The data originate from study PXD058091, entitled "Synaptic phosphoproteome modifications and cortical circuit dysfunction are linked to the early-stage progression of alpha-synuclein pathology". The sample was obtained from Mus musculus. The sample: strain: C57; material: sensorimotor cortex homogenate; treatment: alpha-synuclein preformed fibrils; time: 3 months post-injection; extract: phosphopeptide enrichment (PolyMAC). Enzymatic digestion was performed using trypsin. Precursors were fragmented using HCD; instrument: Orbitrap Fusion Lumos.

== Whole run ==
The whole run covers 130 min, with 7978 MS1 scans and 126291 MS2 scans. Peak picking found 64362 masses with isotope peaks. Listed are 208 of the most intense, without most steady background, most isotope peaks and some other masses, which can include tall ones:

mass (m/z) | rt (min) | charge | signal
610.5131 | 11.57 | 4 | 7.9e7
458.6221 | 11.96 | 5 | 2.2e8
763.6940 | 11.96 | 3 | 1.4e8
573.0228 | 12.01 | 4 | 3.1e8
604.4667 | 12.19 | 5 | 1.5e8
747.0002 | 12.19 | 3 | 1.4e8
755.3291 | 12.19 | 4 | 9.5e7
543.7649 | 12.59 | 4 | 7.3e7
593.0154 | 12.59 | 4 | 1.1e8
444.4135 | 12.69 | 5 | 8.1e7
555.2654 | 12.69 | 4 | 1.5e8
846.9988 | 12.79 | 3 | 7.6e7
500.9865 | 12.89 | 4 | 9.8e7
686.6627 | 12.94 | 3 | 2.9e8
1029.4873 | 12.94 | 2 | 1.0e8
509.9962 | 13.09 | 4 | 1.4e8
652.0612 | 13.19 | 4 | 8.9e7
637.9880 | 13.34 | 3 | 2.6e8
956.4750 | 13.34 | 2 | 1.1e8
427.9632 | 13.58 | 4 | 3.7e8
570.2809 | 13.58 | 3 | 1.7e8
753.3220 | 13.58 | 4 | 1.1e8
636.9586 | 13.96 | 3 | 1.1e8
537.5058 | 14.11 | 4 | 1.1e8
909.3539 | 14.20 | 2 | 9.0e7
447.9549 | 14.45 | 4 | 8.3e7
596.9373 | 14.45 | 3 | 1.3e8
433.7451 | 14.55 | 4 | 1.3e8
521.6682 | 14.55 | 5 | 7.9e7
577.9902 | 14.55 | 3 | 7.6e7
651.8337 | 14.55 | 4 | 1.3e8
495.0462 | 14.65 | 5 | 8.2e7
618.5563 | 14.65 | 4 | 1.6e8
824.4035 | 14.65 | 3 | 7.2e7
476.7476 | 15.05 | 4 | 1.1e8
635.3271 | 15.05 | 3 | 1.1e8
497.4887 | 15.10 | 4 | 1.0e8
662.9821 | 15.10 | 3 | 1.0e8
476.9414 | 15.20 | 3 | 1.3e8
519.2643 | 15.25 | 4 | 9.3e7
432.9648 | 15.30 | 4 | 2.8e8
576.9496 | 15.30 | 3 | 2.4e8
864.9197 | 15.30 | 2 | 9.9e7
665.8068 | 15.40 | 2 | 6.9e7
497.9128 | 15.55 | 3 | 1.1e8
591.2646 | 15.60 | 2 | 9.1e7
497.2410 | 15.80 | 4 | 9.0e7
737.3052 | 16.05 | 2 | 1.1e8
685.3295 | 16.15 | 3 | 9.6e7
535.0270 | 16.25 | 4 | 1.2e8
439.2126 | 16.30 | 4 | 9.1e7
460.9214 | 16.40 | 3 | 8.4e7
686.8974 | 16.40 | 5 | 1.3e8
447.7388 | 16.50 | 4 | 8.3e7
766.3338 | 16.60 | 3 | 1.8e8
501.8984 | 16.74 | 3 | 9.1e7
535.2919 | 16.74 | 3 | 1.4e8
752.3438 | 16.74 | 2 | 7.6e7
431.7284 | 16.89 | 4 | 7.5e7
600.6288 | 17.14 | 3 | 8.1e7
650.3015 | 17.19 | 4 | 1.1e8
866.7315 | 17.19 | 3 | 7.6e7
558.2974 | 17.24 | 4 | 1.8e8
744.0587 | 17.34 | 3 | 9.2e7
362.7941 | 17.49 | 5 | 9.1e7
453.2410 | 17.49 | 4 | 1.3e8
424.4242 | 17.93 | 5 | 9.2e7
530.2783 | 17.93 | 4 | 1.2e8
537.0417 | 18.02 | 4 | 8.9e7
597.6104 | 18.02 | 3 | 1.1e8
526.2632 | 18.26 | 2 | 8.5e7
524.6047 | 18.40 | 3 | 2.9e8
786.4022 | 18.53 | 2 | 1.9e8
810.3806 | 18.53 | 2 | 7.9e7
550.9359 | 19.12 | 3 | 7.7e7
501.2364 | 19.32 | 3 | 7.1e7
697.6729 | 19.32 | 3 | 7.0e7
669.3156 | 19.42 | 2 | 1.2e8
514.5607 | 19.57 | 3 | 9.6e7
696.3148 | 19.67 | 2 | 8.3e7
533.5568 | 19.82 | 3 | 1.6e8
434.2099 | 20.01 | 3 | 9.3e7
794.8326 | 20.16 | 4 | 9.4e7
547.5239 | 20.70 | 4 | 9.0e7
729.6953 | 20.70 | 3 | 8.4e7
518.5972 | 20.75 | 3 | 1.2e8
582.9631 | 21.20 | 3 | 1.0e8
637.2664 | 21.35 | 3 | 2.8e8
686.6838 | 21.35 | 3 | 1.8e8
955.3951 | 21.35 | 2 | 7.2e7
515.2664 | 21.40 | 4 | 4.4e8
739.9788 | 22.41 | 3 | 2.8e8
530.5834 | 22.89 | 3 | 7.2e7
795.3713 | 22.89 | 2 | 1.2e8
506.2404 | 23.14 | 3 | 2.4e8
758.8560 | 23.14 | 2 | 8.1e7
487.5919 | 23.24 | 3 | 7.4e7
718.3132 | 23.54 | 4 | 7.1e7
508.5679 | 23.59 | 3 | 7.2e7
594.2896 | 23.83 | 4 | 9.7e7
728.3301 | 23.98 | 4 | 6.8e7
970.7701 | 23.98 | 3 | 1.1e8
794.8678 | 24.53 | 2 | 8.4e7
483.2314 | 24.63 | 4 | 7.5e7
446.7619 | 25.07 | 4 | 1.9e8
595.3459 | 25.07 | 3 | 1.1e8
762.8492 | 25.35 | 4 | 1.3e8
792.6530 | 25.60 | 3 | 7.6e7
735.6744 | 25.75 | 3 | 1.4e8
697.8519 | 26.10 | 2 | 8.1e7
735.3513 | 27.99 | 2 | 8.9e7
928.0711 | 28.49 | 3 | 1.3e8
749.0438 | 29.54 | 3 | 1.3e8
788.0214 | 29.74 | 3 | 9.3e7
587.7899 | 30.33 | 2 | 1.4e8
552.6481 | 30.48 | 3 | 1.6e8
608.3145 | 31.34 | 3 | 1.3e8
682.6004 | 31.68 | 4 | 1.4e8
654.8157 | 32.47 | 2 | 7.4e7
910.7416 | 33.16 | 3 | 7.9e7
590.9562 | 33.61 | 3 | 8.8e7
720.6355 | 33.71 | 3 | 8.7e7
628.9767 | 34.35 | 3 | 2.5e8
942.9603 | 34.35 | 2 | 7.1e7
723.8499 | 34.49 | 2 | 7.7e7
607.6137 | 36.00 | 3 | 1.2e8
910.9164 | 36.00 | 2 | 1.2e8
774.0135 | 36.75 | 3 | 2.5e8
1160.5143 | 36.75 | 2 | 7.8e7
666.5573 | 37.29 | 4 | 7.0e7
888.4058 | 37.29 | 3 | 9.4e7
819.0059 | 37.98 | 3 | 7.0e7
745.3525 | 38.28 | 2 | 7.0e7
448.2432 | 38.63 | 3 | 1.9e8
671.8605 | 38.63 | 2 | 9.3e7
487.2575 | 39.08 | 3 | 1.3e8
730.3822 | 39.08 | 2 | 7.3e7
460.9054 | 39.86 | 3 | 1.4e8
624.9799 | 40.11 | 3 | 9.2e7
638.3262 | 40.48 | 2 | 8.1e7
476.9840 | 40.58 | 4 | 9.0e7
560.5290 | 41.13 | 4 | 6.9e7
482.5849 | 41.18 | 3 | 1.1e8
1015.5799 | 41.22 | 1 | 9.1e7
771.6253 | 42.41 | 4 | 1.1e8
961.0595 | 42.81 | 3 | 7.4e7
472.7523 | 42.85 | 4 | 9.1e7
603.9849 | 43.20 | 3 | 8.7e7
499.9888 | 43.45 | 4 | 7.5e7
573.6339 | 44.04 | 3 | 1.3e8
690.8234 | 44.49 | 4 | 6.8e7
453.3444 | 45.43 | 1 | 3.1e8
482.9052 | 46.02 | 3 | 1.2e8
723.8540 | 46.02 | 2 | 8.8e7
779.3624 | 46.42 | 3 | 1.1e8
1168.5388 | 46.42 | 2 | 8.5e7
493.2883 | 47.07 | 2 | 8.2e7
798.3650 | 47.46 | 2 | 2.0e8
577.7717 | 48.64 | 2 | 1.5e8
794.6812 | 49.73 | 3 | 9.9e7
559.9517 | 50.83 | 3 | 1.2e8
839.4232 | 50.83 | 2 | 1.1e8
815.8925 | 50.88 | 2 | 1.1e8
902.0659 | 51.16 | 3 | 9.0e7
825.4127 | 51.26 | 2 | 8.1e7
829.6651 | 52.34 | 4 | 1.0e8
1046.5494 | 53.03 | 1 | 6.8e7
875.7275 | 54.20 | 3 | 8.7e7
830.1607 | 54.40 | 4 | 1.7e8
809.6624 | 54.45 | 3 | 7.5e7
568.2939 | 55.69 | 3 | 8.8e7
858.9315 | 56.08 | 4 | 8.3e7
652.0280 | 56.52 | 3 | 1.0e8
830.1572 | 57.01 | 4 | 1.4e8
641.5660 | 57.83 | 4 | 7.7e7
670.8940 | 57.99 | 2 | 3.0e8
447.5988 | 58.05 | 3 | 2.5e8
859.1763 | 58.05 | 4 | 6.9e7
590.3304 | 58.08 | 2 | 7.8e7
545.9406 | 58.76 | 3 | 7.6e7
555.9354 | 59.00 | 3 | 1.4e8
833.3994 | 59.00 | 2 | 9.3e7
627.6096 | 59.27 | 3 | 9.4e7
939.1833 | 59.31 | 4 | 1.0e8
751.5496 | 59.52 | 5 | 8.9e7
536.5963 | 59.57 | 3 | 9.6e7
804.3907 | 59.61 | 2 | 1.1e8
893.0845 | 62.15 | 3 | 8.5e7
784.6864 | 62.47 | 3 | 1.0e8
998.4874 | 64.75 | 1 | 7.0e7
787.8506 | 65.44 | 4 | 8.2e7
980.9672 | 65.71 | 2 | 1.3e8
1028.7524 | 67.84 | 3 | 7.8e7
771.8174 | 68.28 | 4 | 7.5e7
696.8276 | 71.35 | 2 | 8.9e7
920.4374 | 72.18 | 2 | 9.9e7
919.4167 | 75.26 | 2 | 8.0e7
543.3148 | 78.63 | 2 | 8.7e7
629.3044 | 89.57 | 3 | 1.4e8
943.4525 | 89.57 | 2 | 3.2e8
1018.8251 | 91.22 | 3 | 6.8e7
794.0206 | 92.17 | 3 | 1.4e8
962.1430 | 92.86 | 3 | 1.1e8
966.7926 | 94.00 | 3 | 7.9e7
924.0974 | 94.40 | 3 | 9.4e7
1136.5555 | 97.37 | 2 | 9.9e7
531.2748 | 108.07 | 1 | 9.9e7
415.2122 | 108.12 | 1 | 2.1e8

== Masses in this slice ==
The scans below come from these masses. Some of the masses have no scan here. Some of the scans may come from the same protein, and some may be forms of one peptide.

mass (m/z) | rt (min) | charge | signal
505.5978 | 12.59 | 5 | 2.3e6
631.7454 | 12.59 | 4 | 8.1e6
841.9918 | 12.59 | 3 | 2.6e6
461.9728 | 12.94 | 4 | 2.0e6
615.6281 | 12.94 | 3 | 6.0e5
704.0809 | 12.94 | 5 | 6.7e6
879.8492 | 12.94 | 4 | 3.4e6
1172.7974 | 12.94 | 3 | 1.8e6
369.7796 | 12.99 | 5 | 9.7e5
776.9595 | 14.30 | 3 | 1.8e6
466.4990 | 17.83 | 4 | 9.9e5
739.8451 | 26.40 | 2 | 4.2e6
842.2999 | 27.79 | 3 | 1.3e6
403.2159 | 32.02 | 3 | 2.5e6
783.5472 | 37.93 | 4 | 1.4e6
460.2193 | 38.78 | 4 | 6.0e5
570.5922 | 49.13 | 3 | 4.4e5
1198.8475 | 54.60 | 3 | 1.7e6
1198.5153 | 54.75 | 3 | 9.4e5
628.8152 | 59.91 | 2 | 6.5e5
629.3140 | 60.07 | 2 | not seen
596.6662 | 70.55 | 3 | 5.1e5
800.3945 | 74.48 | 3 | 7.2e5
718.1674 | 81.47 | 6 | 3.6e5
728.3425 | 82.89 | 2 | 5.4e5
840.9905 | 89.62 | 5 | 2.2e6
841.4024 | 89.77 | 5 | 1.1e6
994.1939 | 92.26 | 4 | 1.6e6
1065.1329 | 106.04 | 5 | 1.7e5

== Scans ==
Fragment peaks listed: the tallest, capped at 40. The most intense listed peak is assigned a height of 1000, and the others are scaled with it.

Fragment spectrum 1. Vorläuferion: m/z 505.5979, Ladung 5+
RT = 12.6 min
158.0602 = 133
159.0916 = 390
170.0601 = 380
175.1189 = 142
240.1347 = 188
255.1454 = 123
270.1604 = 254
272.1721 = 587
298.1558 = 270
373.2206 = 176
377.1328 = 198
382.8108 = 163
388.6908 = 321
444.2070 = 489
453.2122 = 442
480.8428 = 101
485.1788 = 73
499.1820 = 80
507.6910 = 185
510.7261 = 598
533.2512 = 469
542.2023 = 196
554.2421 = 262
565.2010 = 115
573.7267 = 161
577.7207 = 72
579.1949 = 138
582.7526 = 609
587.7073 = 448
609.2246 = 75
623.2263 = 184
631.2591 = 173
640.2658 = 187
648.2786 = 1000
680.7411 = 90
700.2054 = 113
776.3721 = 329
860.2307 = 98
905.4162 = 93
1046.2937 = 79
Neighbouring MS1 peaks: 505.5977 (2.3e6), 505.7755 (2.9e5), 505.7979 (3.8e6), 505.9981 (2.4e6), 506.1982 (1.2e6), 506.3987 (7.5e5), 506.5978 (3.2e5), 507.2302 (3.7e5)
Assignments:
  175.12 y1 +R
  272.17 y2 +P
  373.22 y3 +T
  533.25 y4 +C(+57.02)
  648.28 y5 +D
  776.37 y6 +K
  388.69 y6(2+)
  905.42 y7 +E
  453.21 y7(2+)
  510.73 y8(2+) +D
  554.24 y9(2+) +S
  582.75 y10(2+) +G
  640.27 y11(2+) +D
  507.69 b8(2+)
  587.71 b9(2+) +C(+57.02)
  623.23 b10(2+) +A
  680.74 b11(2+) +D
  255.15 y2-NH3
  444.21 y7-H2O(2+)
  298.16 b2-NH3
  499.18 b8-NH3(2+)
  579.19 b9-NH3(2+)
  159.09 imm W
Proposed peptides:
1. WKC(+57.02)DGDHDC(+57.02)ADGSDEKDC(+57.02)TPR - firm, 99%
From: Prolow-density lipoprotein receptor-related protein 1 (Lrp1, Q91ZX7)

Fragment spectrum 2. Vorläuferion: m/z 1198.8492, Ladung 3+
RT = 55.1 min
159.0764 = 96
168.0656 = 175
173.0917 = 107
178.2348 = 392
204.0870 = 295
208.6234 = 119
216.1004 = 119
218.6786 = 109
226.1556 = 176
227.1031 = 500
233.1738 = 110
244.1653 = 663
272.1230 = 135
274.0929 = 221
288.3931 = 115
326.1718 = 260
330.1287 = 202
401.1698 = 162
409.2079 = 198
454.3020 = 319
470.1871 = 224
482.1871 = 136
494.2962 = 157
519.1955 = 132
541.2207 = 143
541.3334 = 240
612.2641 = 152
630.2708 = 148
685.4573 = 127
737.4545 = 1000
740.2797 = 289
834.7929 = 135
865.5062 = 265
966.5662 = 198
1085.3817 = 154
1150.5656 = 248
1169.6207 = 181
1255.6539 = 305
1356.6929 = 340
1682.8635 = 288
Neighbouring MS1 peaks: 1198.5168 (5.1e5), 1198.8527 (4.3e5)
Assignments:
  244.17 y2 +PK
  454.30 y4 +PL
  541.33 y5 +S
  737.45 y7 +PV
  865.51 y9 +GA
  966.57 y10 +T
  1255.65 y13 +SSD
  1356.69 y14 +T
  330.13 b3 +AEE
  401.17 b4 +A
  630.27 b7 +ASA
  226.16 y2-H2O
  541.22 b6-H2O
  612.26 b7-H2O
  173.09 a2
  159.08 int AS
  227.10 int EP
  272.12 int EAA
  326.17 int PEV
  494.30 int PVSPL
Proposed peptides:
1. AEEAASASADGDPS(+79.97)GEEEEPEVTSSDTGAPVSPLPK as its M+1 isotope - fair, 70%
2. AEEAASAS(+79.97)ADGDPSGEEEEPEVTSSDTGAPVSPLPK as its M+1 isotope - speculative, 10%
3. AEEAAS(+79.97)ASADGDPSGEEEEPEVTSSDTGAPVSPLPK as its M+1 isotope - speculative, 5%
From: Dystrophia myotonica WD repeat-containing protein (Dmwd, Q08274)

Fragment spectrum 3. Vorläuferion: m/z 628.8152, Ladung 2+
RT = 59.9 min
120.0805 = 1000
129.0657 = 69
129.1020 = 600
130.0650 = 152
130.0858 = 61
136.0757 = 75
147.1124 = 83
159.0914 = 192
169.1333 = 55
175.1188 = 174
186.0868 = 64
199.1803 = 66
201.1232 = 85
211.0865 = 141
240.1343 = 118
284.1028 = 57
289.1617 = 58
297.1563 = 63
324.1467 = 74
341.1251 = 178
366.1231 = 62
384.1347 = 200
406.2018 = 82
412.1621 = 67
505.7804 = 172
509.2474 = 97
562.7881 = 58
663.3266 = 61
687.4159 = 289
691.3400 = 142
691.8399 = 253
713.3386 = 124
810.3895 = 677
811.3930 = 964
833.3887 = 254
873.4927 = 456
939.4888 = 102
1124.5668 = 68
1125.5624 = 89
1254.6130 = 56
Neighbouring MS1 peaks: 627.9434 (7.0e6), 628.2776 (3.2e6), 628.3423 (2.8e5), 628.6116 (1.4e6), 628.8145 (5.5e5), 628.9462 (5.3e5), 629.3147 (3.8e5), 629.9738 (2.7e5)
Assignments:
  175.12 y1 +R
  687.42 y6
  873.49 y7 +W
  505.78 y8(2+) +H
  384.13 b3 +DMH
  1124.57 y9-NH3
  562.79 y9-NH3(2+)
  366.12 b3-H2O
  159.09 imm W
  1125.56 y9-NH3 isotope
Proposed peptides:
1. DMHWSLLAQR - good, 90%
From: Disco interacting protein 2 homolog A (Dip2a, D3Z7D3)

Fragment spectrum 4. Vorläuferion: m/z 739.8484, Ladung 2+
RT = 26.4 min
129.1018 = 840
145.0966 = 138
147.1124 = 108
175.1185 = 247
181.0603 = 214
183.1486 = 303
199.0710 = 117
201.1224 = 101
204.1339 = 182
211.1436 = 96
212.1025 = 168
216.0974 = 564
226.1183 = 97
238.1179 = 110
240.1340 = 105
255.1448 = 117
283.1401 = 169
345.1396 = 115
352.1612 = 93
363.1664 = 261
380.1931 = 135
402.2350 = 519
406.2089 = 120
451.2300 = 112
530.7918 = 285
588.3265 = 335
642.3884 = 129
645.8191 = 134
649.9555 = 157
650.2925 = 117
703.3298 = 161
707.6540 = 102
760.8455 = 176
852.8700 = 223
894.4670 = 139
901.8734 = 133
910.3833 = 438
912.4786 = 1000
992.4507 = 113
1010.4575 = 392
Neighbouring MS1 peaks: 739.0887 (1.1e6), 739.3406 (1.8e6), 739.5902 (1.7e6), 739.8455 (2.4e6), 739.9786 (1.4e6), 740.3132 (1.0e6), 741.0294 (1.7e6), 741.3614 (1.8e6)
Assignments:
  147.11 y1 +K
  588.33 y6
  1010.46 y10
  212.10 b3 +GGP
  283.14 b4 +A
  129.10 y1-H2O
  912.48 y10-H3PO4
  992.45 y10-H2O
  352.16 b5-H2O
  451.23 b6-H2O
  255.14 a4
  226.12 int GPA
Proposed peptides:
1. GGPASVPSAS(+79.97)PGTSVK - fair, 80%
2. GGPASVPS(+79.97)ASPGTSVK - speculative, 5%
From: Cytoplasmic dynein 1 light intermediate chain 2 (Dync1li2, Q6PDL0)

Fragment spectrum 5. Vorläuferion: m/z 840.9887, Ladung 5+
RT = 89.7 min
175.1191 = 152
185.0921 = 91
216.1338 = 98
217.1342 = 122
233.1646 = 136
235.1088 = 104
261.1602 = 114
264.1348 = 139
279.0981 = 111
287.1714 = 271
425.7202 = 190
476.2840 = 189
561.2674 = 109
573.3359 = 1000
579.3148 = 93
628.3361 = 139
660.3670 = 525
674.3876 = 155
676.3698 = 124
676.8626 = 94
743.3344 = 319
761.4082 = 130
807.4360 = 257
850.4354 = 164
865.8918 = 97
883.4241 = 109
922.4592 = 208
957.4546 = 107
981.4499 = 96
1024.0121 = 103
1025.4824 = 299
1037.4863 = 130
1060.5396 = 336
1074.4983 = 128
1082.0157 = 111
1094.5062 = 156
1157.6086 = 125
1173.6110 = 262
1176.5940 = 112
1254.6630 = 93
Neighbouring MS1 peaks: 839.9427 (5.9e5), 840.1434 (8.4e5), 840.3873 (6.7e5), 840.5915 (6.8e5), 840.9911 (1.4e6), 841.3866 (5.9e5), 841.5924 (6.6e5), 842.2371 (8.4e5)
Assignments:
  175.12 y1 +R
  476.28 y4 +SIT
  573.34 y5 +P
  287.17 y5(2+)
  660.37 y6 +S
  807.44 y7 +F
  922.46 y8 +D
  1037.49 y9 +D
  674.39 b6
  761.41 b7 +S
  1060.54 b10 +PSD
  1173.61 b11 +I
  1024.01 b20(2+)
  185.09 int SP
  235.11 int FS
  279.10 int YD
Proposed peptides:
1. VKEFGISPSDIPFSQGGGSRPDLS(+79.97)PSYDYDDFSPSITR - fair, 65%
2. VKEFGISPSDIPFSQGGGSRPDLSPS(+79.97)YDYDDFSPSITR - speculative, 15%
From: Isoform 1 of Kinesin-like protein KIF2A (Kif2a, P28740-1), if the peptide is right

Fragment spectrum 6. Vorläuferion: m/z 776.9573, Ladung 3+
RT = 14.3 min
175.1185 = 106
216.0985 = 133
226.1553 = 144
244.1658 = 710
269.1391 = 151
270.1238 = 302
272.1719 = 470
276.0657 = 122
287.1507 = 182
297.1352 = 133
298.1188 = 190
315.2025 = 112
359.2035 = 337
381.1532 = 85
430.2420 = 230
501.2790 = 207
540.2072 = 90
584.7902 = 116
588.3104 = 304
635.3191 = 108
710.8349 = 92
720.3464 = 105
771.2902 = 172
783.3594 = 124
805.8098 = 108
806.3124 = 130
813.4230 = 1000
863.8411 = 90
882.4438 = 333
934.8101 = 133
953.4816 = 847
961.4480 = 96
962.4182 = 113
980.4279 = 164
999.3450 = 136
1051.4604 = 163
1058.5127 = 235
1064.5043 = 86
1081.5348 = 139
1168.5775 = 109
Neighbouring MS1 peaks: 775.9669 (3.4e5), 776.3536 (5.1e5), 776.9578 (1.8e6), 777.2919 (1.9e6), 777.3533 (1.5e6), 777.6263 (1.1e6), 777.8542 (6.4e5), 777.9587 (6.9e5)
Assignments:
  244.17 y2 +PK
  315.20 y3 +A
  783.36 y7
  805.81 y14(2+)
  226.16 y2-H2O
  999.35 y17-NH3(2+)
  297.14 b2-H2O
  298.12 b2-NH3
  934.81 b15-NH3(2+)
  287.15 a2
  771.29 p-NH3(3+)
  806.31 y14(2+) isotope
Proposed peptides:
1. QWEC(+57.02)DGENDC(+57.02)HDHSDEAPK - tentative, 60%
From: Prolow-density lipoprotein receptor-related protein 1 (Lrp1, Q91ZX7), if the peptide is right

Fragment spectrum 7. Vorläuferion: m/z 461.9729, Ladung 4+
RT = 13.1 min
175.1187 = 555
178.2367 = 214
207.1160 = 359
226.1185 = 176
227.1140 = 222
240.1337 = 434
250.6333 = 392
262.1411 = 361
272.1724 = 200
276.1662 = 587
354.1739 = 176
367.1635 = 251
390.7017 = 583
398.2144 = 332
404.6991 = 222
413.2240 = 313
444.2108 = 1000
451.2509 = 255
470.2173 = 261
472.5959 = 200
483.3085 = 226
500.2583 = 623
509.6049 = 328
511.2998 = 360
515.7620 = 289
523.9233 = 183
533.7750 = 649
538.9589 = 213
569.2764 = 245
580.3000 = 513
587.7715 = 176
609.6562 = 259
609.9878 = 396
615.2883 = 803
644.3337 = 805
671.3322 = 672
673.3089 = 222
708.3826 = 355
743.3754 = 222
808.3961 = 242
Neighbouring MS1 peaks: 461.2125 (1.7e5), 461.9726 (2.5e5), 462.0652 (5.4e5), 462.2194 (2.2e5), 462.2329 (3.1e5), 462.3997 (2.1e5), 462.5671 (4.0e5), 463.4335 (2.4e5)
Assignments:
  175.12 y1 +R
  276.17 y2 +T
  413.22 y3 +H
  207.12 y3(2+)
  500.26 y4 +S
  250.63 y4(2+)
  615.29 y5 +D
  743.38 y6 +K
  587.77 y9(2+) +HMY
  398.21 b4
  511.30 b5 +L
  671.33 b6 +C(+57.02)
  808.40 b7 +H
  404.70 b7(2+)
  470.22 b8(2+) +M
  673.31 b11(2+) +YKD
  227.11 b2-NH3
Proposed peptides:
1. SRPGLC(+57.02)HMYKDSHTR - firm, 99%
From: Isoform 4 of Myelin basic protein (Mbp, P04370-4)

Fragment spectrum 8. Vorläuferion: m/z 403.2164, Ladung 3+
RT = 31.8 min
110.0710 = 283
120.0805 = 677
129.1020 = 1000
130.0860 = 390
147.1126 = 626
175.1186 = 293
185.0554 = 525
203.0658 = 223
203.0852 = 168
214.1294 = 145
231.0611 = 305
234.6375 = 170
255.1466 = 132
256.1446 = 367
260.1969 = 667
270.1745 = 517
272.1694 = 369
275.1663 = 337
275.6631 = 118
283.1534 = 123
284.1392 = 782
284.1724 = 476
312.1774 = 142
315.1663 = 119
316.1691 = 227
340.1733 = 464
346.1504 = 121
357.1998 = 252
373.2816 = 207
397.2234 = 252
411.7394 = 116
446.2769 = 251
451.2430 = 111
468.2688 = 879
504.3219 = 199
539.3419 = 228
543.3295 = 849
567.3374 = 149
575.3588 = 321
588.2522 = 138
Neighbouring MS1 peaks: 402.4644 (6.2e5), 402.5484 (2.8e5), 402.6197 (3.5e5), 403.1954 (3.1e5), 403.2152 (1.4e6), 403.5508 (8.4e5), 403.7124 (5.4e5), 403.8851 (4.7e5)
Assignments:
  147.11 y1 +K
  260.20 y2 +L
  446.28 y3 +W
  543.33 y4 +P
  272.17 y4(2+)
  214.13 b2 +RG
  129.10 y1-H2O
  130.09 y1-NH3
  283.15 b3-H3PO4
  340.17 b4-H3PO4
  468.27 b5-H3PO4
  234.64 b5-H3PO4(2+)
  567.34 b6-H3PO4
  284.17 b6-H3PO4(2+)
  256.14 int PW-CO
  284.14 int PW
  397.22 int PWL
Proposed peptides:
1. RGS(+79.97)GKVPWLK - firm, 99%
From: Isoform 4 of Myelin basic protein (Mbp, P04370-4)

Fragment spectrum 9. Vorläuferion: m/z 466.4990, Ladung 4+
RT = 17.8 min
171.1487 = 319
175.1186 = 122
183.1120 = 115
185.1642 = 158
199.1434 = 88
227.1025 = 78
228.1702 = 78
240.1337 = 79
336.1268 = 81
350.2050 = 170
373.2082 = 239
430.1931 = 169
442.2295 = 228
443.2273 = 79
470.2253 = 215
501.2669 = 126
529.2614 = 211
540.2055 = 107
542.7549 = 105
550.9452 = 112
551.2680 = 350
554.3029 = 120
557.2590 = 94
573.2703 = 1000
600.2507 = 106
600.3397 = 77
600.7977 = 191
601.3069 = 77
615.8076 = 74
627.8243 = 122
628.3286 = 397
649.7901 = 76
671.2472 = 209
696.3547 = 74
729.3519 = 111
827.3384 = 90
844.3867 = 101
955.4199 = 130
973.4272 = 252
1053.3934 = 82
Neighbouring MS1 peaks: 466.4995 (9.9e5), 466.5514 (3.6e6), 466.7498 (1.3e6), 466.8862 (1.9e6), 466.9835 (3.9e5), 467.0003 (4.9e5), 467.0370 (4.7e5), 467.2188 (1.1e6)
Assignments:
  175.12 y1 +R
  554.30 y4 +HLE
  627.82 y10(2+)
  550.95 y14(3+)
  185.16 a2
Proposed peptides:
1. VISTAHSLEDKQHLER - good, 90%
From: Quinone oxidoreductase-like protein 1 (Cryzl1, Q921W4)

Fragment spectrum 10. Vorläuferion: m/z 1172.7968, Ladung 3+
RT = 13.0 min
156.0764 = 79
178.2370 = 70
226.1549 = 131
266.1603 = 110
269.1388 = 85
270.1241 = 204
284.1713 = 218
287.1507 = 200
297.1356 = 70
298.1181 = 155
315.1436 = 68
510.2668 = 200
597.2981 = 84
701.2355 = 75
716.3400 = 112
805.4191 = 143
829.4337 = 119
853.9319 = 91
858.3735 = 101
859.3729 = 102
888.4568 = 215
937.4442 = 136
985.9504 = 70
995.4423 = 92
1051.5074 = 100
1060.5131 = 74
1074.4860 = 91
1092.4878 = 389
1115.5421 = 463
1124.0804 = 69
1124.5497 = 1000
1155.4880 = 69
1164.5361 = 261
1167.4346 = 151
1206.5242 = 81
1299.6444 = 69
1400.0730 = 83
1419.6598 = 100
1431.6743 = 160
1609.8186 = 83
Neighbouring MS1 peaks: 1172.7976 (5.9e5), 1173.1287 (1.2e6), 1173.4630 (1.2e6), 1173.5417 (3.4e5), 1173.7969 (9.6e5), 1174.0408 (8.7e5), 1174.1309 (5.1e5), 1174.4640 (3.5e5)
Assignments:
  284.17 y2 +HK
  510.27 y4 +PE
  597.30 y5 +S
  858.37 y7 +C(+57.02)T
  995.44 y8 +H
  1092.49 y9 +P
  1206.52 y10 +N
  1431.67 y12 +PK
  716.34 y12(2+)
  985.95 y17(2+)
  315.14 b2 +QW
  266.16 y2-H2O
  1074.49 y9-H2O
  297.14 b2-H2O
  298.12 b2-NH3
  701.24 b5-H2O
  287.15 a2
  859.37 y7 isotope
Proposed peptides:
1. QWEC(+57.02)DGENDC(+57.02)HDHSDEAPKNPHC(+57.02)TSPEHK - good, 90%
From: Prolow-density lipoprotein receptor-related protein 1 (Lrp1, Q91ZX7)

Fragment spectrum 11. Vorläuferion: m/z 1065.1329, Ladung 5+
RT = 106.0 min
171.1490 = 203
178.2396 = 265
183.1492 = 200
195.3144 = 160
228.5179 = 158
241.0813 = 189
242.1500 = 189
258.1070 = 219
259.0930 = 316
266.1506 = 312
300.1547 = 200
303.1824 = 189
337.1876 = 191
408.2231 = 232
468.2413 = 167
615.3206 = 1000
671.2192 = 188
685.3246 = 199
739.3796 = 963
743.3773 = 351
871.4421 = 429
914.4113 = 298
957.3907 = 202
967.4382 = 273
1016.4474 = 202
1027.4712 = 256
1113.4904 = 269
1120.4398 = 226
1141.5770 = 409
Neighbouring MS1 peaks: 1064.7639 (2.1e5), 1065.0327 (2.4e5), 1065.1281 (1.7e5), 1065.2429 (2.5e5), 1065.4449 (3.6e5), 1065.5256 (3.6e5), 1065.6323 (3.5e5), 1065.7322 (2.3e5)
Assignments: none
Proposed peptides: no confident match

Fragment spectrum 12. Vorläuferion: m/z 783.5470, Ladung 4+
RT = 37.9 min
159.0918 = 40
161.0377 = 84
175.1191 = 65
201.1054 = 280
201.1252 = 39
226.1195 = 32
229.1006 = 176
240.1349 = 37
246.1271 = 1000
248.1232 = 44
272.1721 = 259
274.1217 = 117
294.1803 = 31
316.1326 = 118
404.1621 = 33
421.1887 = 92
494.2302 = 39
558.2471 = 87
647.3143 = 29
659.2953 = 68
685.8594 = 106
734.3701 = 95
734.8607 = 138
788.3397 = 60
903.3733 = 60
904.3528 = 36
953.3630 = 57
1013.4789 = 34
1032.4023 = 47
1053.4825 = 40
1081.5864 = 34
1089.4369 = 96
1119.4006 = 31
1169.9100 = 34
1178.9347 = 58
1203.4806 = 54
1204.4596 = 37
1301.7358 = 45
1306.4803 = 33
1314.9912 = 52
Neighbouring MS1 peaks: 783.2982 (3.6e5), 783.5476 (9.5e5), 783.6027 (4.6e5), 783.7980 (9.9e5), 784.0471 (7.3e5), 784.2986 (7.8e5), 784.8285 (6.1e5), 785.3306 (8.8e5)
Assignments:
  421.19 y3 +C(+57.02)NK
  558.25 y4 +H
  659.30 y5 +T
  788.34 y6 +E
  903.37 y7 +D
  1032.40 y8 +E
  1089.44 y9 +G
  1203.48 y10 +N
  1314.99 y21(2+)
  274.12 b2 +C(+57.02)I
  404.16 y3-NH3
  1119.40 y18-NH3(2+)
  1169.91 y19-NH3(2+)
  1306.48 y21-NH3(2+)
  246.13 a2
  201.11 int PM-CO
  229.10 int PM
  316.13 int PMS
  159.09 imm W
Proposed peptides:
1. C(+57.02)IPMSWTC(+57.02)DKEDDC(+57.02)ENGEDETHC(+57.02)NK as its M+1 isotope - fair, 75%
2. C(+57.02)IPMSWTC(+57.02)DKEDDC(+57.02)EN(+0.98)GEDETHC(+57.02)NK - speculative, 15%
From: Prolow-density lipoprotein receptor-related protein 1 (Lrp1, Q91ZX7)

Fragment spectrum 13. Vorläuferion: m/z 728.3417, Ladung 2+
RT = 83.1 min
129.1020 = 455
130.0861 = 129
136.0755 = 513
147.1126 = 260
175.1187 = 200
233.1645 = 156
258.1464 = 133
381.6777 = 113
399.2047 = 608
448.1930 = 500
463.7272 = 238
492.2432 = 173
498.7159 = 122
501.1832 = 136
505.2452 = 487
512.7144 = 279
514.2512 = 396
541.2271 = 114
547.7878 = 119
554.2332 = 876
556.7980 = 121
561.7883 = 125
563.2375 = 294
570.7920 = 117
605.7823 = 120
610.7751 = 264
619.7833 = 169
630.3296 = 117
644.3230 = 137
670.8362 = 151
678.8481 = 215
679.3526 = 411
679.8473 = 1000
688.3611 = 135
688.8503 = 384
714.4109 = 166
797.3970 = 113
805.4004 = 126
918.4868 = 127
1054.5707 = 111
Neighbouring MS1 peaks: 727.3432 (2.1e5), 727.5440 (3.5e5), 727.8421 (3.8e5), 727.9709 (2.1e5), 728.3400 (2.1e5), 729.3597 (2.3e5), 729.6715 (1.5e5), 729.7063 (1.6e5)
Assignments: none
Proposed peptides: not identified

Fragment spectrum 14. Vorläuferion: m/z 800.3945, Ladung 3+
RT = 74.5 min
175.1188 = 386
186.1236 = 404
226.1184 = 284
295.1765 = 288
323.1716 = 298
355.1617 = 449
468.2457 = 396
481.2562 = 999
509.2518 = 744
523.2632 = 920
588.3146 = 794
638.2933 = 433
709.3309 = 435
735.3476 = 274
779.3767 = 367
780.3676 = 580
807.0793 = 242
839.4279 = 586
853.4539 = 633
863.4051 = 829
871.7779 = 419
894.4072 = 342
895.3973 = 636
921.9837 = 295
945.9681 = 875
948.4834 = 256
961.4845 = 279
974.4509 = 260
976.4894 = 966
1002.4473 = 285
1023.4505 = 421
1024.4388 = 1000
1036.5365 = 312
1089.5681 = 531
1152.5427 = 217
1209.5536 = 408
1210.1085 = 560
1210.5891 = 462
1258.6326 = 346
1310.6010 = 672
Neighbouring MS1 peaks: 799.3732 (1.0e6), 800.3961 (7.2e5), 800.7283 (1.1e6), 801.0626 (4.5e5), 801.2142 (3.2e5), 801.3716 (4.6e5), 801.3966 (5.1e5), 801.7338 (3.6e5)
Assignments: none
Proposed peptides: unassigned

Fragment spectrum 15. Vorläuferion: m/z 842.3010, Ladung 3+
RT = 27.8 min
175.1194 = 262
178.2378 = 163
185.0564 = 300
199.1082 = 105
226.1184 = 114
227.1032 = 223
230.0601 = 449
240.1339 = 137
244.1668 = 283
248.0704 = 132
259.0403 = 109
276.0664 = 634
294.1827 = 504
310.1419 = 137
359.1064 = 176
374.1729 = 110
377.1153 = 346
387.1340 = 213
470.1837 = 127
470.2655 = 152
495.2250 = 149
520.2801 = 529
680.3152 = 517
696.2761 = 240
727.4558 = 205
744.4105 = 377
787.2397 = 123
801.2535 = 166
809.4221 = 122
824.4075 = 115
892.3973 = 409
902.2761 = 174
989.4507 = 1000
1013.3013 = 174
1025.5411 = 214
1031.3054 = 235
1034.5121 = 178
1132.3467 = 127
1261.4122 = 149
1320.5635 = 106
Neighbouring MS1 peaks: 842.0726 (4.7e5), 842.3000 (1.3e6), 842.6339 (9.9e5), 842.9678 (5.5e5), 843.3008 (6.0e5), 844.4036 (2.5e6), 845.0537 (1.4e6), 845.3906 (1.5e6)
Assignments:
  294.18 y2 +FK
  520.28 y4 +PE
  680.32 y5 +C(+57.02)
  892.40 y7 +PD
  989.45 y8 +P
  495.23 y8(2+)
  1320.56 y11 +SDE
  276.07 b2 +C(+57.02)D
  377.12 b3 +T
  359.11 b3-H2O
  248.07 a2
  199.11 int EP-CO
  227.10 int EP
  310.14 int PPD
  374.17 int PEF
  387.13 int C(+57.02)PE
Proposed peptides:
1. C(+57.02)DTEDDC(+57.02)GDHSDEPPDC(+57.02)PEFK - good, 90%
From: Prolow-density lipoprotein receptor-related protein 1 (Lrp1, Q91ZX7)

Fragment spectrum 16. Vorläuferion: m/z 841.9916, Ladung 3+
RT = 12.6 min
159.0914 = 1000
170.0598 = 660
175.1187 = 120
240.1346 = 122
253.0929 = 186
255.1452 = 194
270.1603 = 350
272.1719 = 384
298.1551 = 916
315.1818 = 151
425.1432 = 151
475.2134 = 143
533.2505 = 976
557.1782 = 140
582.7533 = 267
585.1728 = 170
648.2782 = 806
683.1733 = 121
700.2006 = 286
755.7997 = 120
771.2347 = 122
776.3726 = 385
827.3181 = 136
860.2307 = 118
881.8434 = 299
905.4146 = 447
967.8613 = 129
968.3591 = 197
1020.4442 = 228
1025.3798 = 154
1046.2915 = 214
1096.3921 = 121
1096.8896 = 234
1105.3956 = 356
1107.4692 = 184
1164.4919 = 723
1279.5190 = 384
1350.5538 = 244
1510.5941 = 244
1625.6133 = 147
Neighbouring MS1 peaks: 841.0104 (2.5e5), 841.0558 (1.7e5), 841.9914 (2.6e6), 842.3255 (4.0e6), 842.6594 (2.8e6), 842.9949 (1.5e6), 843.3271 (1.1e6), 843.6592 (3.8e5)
Same neutral mass as scan 1, at another charge and at about the same time. The peaks in common include that scan's y1, y2, y4, y5, y6, y7 and y10(2+).
Assignments:
  175.12 y1 +R
  272.17 y2 +P
  533.25 y4 +C(+57.02)T
  648.28 y5 +D
  776.37 y6 +K
  905.41 y7 +E
  1020.44 y8 +D
  1107.47 y9 +S
  1164.49 y10 +G
  582.75 y10(2+)
  1279.52 y11 +D
  1350.55 y12 +A
  1510.59 y13 +C(+57.02)
  755.80 y13(2+)
  1625.61 y14 +D
  881.84 y15(2+) +H
  967.86 y17(2+) +GD
  1025.38 y18(2+) +D
  1105.40 y19(2+) +C(+57.02)
  315.18 b2 +WK
  475.21 b3 +C(+57.02)
  255.15 y2-NH3
  1096.39 y19-H2O(2+)
  1096.89 y19-NH3(2+)
  298.16 b2-NH3
  253.09 int DH
  425.14 int DGDH
  159.09 imm W
  968.36 y17(2+) isotope
Proposed peptides:
1. WKC(+57.02)DGDHDC(+57.02)ADGSDEKDC(+57.02)TPR - firm, 99%
From: Prolow-density lipoprotein receptor-related protein 1 (Lrp1, Q91ZX7)

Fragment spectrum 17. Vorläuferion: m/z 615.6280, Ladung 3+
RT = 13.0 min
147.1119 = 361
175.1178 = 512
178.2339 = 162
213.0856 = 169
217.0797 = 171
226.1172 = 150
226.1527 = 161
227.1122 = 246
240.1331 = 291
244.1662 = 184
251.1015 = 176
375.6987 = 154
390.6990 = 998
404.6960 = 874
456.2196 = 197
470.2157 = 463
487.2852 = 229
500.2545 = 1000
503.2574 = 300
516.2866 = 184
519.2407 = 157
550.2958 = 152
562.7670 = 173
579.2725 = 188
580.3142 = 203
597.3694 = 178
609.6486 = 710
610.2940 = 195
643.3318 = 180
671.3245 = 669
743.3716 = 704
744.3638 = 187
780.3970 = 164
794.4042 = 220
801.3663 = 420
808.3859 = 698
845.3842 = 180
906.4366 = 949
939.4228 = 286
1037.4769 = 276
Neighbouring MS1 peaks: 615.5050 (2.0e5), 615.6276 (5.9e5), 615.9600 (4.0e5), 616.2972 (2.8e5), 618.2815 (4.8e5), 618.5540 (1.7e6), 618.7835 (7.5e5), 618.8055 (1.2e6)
Same neutral mass as scan 7, in a different charge state and at about the same time. Recurring here: that scan's b6, b7, b7(2+), b8(2+), y1, y4 and y6.
Assignments:
  175.12 y1 +R
  500.25 y4 +SHT
  743.37 y6 +KD
  906.44 y7 +Y
  1037.48 y8 +M
  519.24 y8(2+)
  801.37 y13(2+)
  671.32 b6
  808.39 b7 +H
  404.70 b7(2+)
  939.42 b8 +M
  470.22 b8(2+)
  227.11 b2-NH3
  643.33 a6
Proposed peptides:
1. SRPGLC(+57.02)HMYKDSHTR - firm, 99%
From: Isoform 4 of Myelin basic protein (Mbp, P04370-4)

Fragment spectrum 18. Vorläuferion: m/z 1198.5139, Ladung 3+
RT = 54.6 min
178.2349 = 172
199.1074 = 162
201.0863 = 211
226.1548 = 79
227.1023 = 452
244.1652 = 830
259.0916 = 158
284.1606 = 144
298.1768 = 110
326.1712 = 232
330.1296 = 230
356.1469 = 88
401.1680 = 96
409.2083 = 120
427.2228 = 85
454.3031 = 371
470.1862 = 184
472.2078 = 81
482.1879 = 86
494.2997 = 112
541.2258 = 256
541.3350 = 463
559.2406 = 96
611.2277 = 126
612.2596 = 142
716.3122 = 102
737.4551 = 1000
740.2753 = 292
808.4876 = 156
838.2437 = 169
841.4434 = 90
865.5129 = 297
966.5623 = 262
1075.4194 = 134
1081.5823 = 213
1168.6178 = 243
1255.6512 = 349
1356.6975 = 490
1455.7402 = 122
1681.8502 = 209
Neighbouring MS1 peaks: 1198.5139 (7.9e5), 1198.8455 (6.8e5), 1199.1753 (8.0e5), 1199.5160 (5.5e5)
Assignments:
  244.17 y2 +PK
  454.30 y4 +PL
  541.34 y5 +S
  737.46 y7 +PV
  808.49 y8 +A
  865.51 y9 +G
  966.56 y10 +T
  1081.58 y11 +D
  1168.62 y12 +S
  1255.65 y13 +S
  1356.70 y14 +T
  1681.85 y17 +PEV
  841.44 y17(2+)
  201.09 b2 +AE
  330.13 b3 +E
  401.17 b4 +A
  472.21 b5 +A
  559.24 b6 +S
  1075.42 b12
  226.15 y2-H2O
  541.23 b6-H2O
  612.26 b7-H2O
  199.11 int EP-CO
  227.10 int EP
  259.09 int EE
  284.16 int PVS
  298.18 int SPL
  326.17 int PEV
  356.15 int EEP
  494.30 int PVSPL
Proposed peptides:
1. AEEAASASADGDPS(+79.97)GEEEEPEVTSSDTGAPVSPLPK - good, 95%
From: Dystrophia myotonica WD repeat-containing protein (Dmwd, Q08274)

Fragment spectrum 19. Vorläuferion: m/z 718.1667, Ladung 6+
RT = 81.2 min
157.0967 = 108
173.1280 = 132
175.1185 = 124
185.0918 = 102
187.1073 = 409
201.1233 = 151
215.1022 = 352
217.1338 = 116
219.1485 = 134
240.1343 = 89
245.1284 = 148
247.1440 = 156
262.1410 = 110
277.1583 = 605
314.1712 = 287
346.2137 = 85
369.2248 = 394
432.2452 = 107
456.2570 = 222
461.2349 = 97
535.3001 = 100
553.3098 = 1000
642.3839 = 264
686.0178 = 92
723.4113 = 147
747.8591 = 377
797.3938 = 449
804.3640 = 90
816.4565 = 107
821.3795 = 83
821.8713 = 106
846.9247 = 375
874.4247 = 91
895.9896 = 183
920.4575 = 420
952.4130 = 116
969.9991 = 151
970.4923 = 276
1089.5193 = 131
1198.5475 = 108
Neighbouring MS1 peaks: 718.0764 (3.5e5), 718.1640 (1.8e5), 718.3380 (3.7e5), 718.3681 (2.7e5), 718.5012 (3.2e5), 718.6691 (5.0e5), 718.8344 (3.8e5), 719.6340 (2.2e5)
Assignments:
  175.12 y1 +R
  369.22 y3 +PP
  456.26 y4 +S
  553.31 y5 +P
  277.16 y5(2+)
  723.41 y7 +GL
  535.30 y5-H2O
  240.13 b3-H2O
Proposed peptides:
1. GSLDSDNDDEKDPQHSSNATHHADKIPFLES(+79.97)LGLPSPPR - tentative, 40%
From: Anion exchange protein (Slc4a4, E9Q8N8), if the peptide is right

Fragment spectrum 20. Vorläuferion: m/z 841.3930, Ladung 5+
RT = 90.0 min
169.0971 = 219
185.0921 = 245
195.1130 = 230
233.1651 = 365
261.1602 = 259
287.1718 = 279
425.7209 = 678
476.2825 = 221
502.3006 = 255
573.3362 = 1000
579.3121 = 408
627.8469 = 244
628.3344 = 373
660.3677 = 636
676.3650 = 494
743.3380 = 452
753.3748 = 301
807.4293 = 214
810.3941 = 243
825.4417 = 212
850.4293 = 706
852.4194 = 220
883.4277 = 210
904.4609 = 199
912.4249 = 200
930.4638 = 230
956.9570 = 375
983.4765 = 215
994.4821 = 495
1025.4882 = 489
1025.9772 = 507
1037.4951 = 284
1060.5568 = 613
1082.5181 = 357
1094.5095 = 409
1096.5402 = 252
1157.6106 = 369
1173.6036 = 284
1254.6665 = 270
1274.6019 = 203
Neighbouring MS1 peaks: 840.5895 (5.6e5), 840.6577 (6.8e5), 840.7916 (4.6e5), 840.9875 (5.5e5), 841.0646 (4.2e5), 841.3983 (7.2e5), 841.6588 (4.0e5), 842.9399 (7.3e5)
Assignments:
  476.28 y4
  573.34 y5 +P
  287.17 y5(2+)
  660.37 y6 +S
  807.43 y7 +F
  1037.50 y9 +DD
  904.46 y8-H2O
Proposed peptides:
1. VKEFGISPSDIPFSQGGGSRPDLSPSYDY(+79.97)DDFSPSITR as its M+2 isotope - speculative, 30%
2. VKEFGISPSDIPFSQGGGSRPDLSPSY(+79.97)DYDDFSPSITR as its M+2 isotope - speculative, 15%
3. VKEFGIS(+79.97)PSDIPFSQGGGSRPDLSPSYDYDDFSPSITR as its M+2 isotope - speculative, 10%
From: Isoform 1 of Kinesin-like protein KIF2A (Kif2a, P28740-1), if the peptide is right

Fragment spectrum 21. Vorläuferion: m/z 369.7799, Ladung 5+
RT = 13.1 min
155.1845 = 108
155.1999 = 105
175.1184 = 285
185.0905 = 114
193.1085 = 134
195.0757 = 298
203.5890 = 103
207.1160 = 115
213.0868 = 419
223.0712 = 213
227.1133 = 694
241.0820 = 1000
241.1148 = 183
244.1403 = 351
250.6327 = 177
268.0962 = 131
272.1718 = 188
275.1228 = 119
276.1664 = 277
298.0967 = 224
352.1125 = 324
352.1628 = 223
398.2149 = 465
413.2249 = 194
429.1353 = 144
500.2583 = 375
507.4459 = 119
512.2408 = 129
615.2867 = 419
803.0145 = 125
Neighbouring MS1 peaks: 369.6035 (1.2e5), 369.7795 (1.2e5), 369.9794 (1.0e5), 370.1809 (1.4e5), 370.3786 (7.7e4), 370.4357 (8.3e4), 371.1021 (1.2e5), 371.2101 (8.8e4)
Same neutral mass as scan 7, at another charge and at about the same time. The peaks in common include scan 7's b4, y1, y2, y3, y3(2+), y4, y4(2+) and y5.
Assignments:
  175.12 y1 +R
  276.17 y2 +T
  413.22 y3 +H
  207.12 y3(2+)
  500.26 y4 +S
  250.63 y4(2+)
  615.29 y5 +D
  244.14 b2 +SR
  398.21 b4 +PG
  227.11 b2-NH3
  298.10 int C(+57.02)H
  429.14 int C(+57.02)HM
Proposed peptides:
1. SRPGLC(+57.02)HMYKDSHTR - firm, 99%
From: Isoform 4 of Myelin basic protein (Mbp, P04370-4)

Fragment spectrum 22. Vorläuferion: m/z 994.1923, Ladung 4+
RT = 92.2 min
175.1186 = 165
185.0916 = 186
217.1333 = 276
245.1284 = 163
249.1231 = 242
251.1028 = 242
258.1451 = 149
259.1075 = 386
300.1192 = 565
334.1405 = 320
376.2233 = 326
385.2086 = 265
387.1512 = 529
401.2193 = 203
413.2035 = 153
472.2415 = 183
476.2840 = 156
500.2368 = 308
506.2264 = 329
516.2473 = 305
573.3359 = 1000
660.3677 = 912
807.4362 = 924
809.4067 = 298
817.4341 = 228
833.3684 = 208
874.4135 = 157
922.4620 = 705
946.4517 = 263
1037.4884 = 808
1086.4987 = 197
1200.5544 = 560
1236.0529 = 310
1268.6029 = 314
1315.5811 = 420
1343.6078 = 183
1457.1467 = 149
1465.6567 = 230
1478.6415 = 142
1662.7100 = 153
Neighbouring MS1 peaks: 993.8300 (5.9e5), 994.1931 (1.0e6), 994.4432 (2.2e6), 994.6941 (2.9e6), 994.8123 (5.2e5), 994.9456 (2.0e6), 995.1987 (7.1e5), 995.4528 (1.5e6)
Assignments:
  175.12 y1 +R
  476.28 y4 +SIT
  573.34 y5 +P
  660.37 y6 +S
  807.44 y7 +F
  922.46 y8 +D
  1037.49 y9 +D
  1200.55 y10 +Y
  1315.58 y11 +D
  1478.64 y12 +Y
  334.14 b3 +EFG
  833.37 b8
  946.45 b9 +I
  1236.05 y23-H3PO4(2+)
  1343.61 y25-H3PO4(2+)
  1465.66 y27-H3PO4(2+)
  259.11 b2-H2O
  516.25 b5-H2O
  249.12 a2
  185.09 int SP
  217.13 int PF-CO
  245.13 int PF
  251.10 int SY
  258.15 int GIS
  300.12 int PSD
  385.21 int ISPS
  387.15 int SPSD
  413.20 int PSDI
Proposed peptides:
1. EFGISPSDIPFSQGGGSRPDLS(+79.97)PSYDYDDFSPSITR - fair, 65%
2. EFGISPSDIPFSQGGGS(+79.97)RPDLSPSYDYDDFSPSITR - speculative, 15%
From: Isoform 1 of Kinesin-like protein KIF2A (Kif2a, P28740-1)

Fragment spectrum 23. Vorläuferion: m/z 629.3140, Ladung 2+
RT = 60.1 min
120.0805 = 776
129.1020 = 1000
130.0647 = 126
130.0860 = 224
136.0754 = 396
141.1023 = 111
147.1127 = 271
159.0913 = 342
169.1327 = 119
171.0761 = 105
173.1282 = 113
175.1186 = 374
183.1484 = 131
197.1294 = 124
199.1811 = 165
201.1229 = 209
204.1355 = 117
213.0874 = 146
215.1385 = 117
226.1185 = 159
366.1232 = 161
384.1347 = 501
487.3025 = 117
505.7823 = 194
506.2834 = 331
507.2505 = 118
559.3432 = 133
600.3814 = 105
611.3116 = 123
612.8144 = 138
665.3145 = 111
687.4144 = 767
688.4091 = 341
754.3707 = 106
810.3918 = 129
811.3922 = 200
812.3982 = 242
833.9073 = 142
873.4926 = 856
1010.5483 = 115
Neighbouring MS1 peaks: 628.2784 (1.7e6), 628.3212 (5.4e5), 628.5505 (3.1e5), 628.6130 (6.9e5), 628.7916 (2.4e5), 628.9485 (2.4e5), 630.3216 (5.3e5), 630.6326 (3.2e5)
Assignments:
  175.12 y1 +R
  487.30 y4 +LAQ
  600.38 y5 +L
  687.41 y6 +S
  873.49 y7 +W
  1010.55 y8 +H
  505.78 y8(2+)
  384.13 b3 +DMH
  366.12 b3-H2O
  159.09 imm W
  506.28 y8(2+) isotope
Proposed peptides:
1. DMHWSLLAQR as its M+1 isotope - firm, 99%
From: Disco interacting protein 2 homolog A (Dip2a, D3Z7D3)

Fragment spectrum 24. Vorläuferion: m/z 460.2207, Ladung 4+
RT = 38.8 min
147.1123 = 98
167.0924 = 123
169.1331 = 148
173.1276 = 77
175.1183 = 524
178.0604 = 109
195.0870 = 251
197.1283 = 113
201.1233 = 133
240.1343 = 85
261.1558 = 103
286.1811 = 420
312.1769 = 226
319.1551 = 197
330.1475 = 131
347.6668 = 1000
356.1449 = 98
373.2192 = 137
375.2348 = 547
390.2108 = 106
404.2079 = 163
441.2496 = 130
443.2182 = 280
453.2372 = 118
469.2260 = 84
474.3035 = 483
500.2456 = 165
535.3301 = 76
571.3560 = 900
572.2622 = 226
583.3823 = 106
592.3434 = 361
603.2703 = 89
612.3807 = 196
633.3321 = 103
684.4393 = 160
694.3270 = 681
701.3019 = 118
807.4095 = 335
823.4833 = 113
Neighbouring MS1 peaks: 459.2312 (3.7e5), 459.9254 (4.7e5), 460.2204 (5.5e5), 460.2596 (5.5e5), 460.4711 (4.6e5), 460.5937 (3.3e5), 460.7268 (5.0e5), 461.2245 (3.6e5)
Assignments:
  175.12 y1 +R
  312.18 y2 +H
  443.22 y3 +M
  572.26 y4 +E
  701.30 y5 +E
  603.27 y9(2+)
  240.13 b2-H2O
  356.14 b3-NH3
  469.23 b4-NH3
Proposed peptides:
1. KEDIFKDNFEEMHR - good, 90%
From: Tubulin gamma-2 chain (Tubg2, Q8VCK3)
Probable second peptide in the scan: GHDRLDLPVTVR (3+, m/z 459.93): b2 195.09, y3 375.23, y4 474.30, y5 571.36, y6 684.44, b6 694.33, b7 807.41

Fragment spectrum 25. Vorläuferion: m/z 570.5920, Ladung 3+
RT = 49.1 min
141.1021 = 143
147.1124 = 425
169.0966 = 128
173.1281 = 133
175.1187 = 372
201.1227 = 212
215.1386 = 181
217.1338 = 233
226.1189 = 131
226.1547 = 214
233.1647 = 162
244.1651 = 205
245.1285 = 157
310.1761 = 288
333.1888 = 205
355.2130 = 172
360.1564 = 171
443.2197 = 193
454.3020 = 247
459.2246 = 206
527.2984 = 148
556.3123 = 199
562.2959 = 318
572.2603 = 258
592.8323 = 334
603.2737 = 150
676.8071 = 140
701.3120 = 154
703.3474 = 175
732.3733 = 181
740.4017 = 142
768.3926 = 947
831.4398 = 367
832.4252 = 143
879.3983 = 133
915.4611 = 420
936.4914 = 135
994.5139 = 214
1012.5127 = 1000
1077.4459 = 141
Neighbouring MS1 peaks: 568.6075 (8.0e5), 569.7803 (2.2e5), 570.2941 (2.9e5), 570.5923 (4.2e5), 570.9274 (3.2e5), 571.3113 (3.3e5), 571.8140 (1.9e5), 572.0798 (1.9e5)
Against scan 24, this peptide measures about 128.10 Da lighter. Shared peaks include that scan's y1, y3, y4, y5 and y9(2+).
Assignments:
  175.12 y1 +R
  443.22 y3 +MH
  572.26 y4 +E
  701.31 y5 +E
  1077.45 y8 +DNF
  603.27 y9(2+) +K
  676.81 y10(2+) +F
Proposed peptides:
1. EDIFKDNFEEMHR - good, 90%
From: Tubulin gamma-2 chain (Tubg2, Q8VCK3)
Probable second peptide in the scan: KPFPDFVYK (2+, m/z 570.81): y1 147.11, b2 226.15, y2 310.18, y4 556.31, b6 732.37, y6 768.39, b7 831.44, y7 915.46, y8 1012.51

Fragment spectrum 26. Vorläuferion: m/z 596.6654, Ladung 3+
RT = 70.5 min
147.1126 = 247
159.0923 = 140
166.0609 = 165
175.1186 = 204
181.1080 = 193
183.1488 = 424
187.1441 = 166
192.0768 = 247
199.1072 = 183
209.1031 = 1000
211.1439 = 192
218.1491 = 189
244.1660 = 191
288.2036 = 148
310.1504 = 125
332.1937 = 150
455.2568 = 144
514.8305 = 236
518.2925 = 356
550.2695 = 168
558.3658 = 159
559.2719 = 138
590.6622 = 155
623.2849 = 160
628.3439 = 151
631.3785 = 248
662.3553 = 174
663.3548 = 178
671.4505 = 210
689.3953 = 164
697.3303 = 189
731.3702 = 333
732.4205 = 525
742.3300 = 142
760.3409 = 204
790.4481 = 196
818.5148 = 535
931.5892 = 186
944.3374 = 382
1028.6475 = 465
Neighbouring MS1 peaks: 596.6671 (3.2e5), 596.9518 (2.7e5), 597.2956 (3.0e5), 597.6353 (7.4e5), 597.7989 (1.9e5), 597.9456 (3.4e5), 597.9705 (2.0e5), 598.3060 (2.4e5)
Assignments:
  147.11 y1 +K
  218.15 y2 +A
  332.19 y3 +N
  558.37 y5 +LL
  671.45 y6 +L
  818.51 y7 +F
  931.59 y8 +L
  1028.65 y9 +P
  514.83 y9(2+)
  689.40 y12(2+) +PDH
  790.45 y14(2+) +TT
  209.10 b2 +AH
  310.15 b3 +T
  623.28 b6 +TPD
  760.34 b7 +H
  559.27 b10(2+) +PLF
  742.33 b7-H2O
  550.27 b10-H2O(2+)
  663.35 b12-H2O(2+)
  181.11 a2
  590.66 p-H2O(3+)
  183.15 int PL-CO
  199.11 int TP
  211.14 int PL
Proposed peptides:
1. AHTTPDHPLFLLLNAK - firm, 99%
From: Disco interacting protein 2 homolog A (Dip2a, D3Z7D3)

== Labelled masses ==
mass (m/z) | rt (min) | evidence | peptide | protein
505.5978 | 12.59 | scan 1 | WKC(+57.02)DGDHDC(+57.02)ADGSDEKDC(+57.02)TPR | Lrp1
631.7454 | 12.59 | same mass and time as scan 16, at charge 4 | WKC(+57.02)DGDHDC(+57.02)ADGSDEKDC(+57.02)TPR | Lrp1
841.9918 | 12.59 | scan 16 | WKC(+57.02)DGDHDC(+57.02)ADGSDEKDC(+57.02)TPR | Lrp1
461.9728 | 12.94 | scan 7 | SRPGLC(+57.02)HMYKDSHTR | Mbp
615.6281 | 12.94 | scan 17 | SRPGLC(+57.02)HMYKDSHTR | Mbp
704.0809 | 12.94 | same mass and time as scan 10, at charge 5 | QWEC(+57.02)DGENDC(+57.02)HDHSDEAPKNPHC(+57.02)TSPEHK | Lrp1
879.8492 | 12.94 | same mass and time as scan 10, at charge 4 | QWEC(+57.02)DGENDC(+57.02)HDHSDEAPKNPHC(+57.02)TSPEHK | Lrp1
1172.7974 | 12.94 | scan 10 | QWEC(+57.02)DGENDC(+57.02)HDHSDEAPKNPHC(+57.02)TSPEHK | Lrp1
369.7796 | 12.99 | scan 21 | SRPGLC(+57.02)HMYKDSHTR | Mbp
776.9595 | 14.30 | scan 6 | QWEC(+57.02)DGENDC(+57.02)HDHSDEAPK (uncertain) | Lrp1, if the peptide is right
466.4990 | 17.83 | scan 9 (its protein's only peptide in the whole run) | VISTAHSLEDKQHLER | Cryzl1 (rests on one peptide)
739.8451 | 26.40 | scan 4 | GGPASVPSAS(+79.97)PGTSVK (site uncertain) | Dync1li2
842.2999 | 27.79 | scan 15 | C(+57.02)DTEDDC(+57.02)GDHSDEPPDC(+57.02)PEFK | Lrp1
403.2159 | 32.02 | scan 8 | RGS(+79.97)GKVPWLK | Mbp
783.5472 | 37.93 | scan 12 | C(+57.02)IPMSWTC(+57.02)DKEDDC(+57.02)ENGEDETHC(+57.02)NK as its M+1 isotope (uncertain) | Lrp1
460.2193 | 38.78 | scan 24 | KEDIFKDNFEEMHR | Tubg2
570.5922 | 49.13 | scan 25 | EDIFKDNFEEMHR | Tubg2
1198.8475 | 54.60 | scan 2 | AEEAASASADGDPS(+79.97)GEEEEPEVTSSDTGAPVSPLPK as its M+1 isotope (site uncertain) | Dmwd
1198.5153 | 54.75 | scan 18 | AEEAASASADGDPS(+79.97)GEEEEPEVTSSDTGAPVSPLPK | Dmwd
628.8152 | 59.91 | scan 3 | DMHWSLLAQR | Dip2a
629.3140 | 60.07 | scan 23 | DMHWSLLAQR as its M+1 isotope | Dip2a
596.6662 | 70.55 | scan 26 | AHTTPDHPLFLLLNAK | Dip2a
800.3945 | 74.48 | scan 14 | unassigned | -
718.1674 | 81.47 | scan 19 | GSLDSDNDDEKDPQHSSNATHHADKIPFLES(+79.97)LGLPSPPR (only a guess) | Slc4a4, if the peptide is right
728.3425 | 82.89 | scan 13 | unassigned | -
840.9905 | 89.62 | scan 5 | VKEFGISPSDIPFSQGGGSRPDLS(+79.97)PSYDYDDFSPSITR (uncertain) | Kif2a, if the peptide is right
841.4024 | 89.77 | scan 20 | VKEFGISPSDIPFSQGGGSRPDLSPSYDY(+79.97)DDFSPSITR as its M+2 isotope (only a guess) | Kif2a, if the peptide is right
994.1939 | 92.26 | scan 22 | EFGISPSDIPFSQGGGSRPDLS(+79.97)PSYDYDDFSPSITR (site uncertain) | Kif2a
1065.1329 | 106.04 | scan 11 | unassigned | -

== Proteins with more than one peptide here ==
- Scans 1, 10, 12, 15 and 16: 4 peptides of Prolow-density lipoprotein receptor-related protein 1 (Lrp1, Q91ZX7). These scans cover residues 2709-2733, 2876-2904, 3354-3374 and 3593-3613 of its 4545 residues. Scan 6 may belong here too.
- Scans 3, 23 and 26: 2 peptides of Disco interacting protein 2 homolog A (Dip2a, D3Z7D3). These scans cover residues 601-610 and 996-1011 of its 1572 residues.
- Scans 7, 8, 17 and 21: 2 peptides of Isoform 4 of Myelin basic protein (Mbp, P04370-4). These scans cover residues 53-62 and 74-88 of its 195 residues.
- Scans 24 and 25: 2 peptides of Tubulin gamma-2 chain (Tubg2, Q8VCK3). These scans cover residues 410-423 of its 451 residues.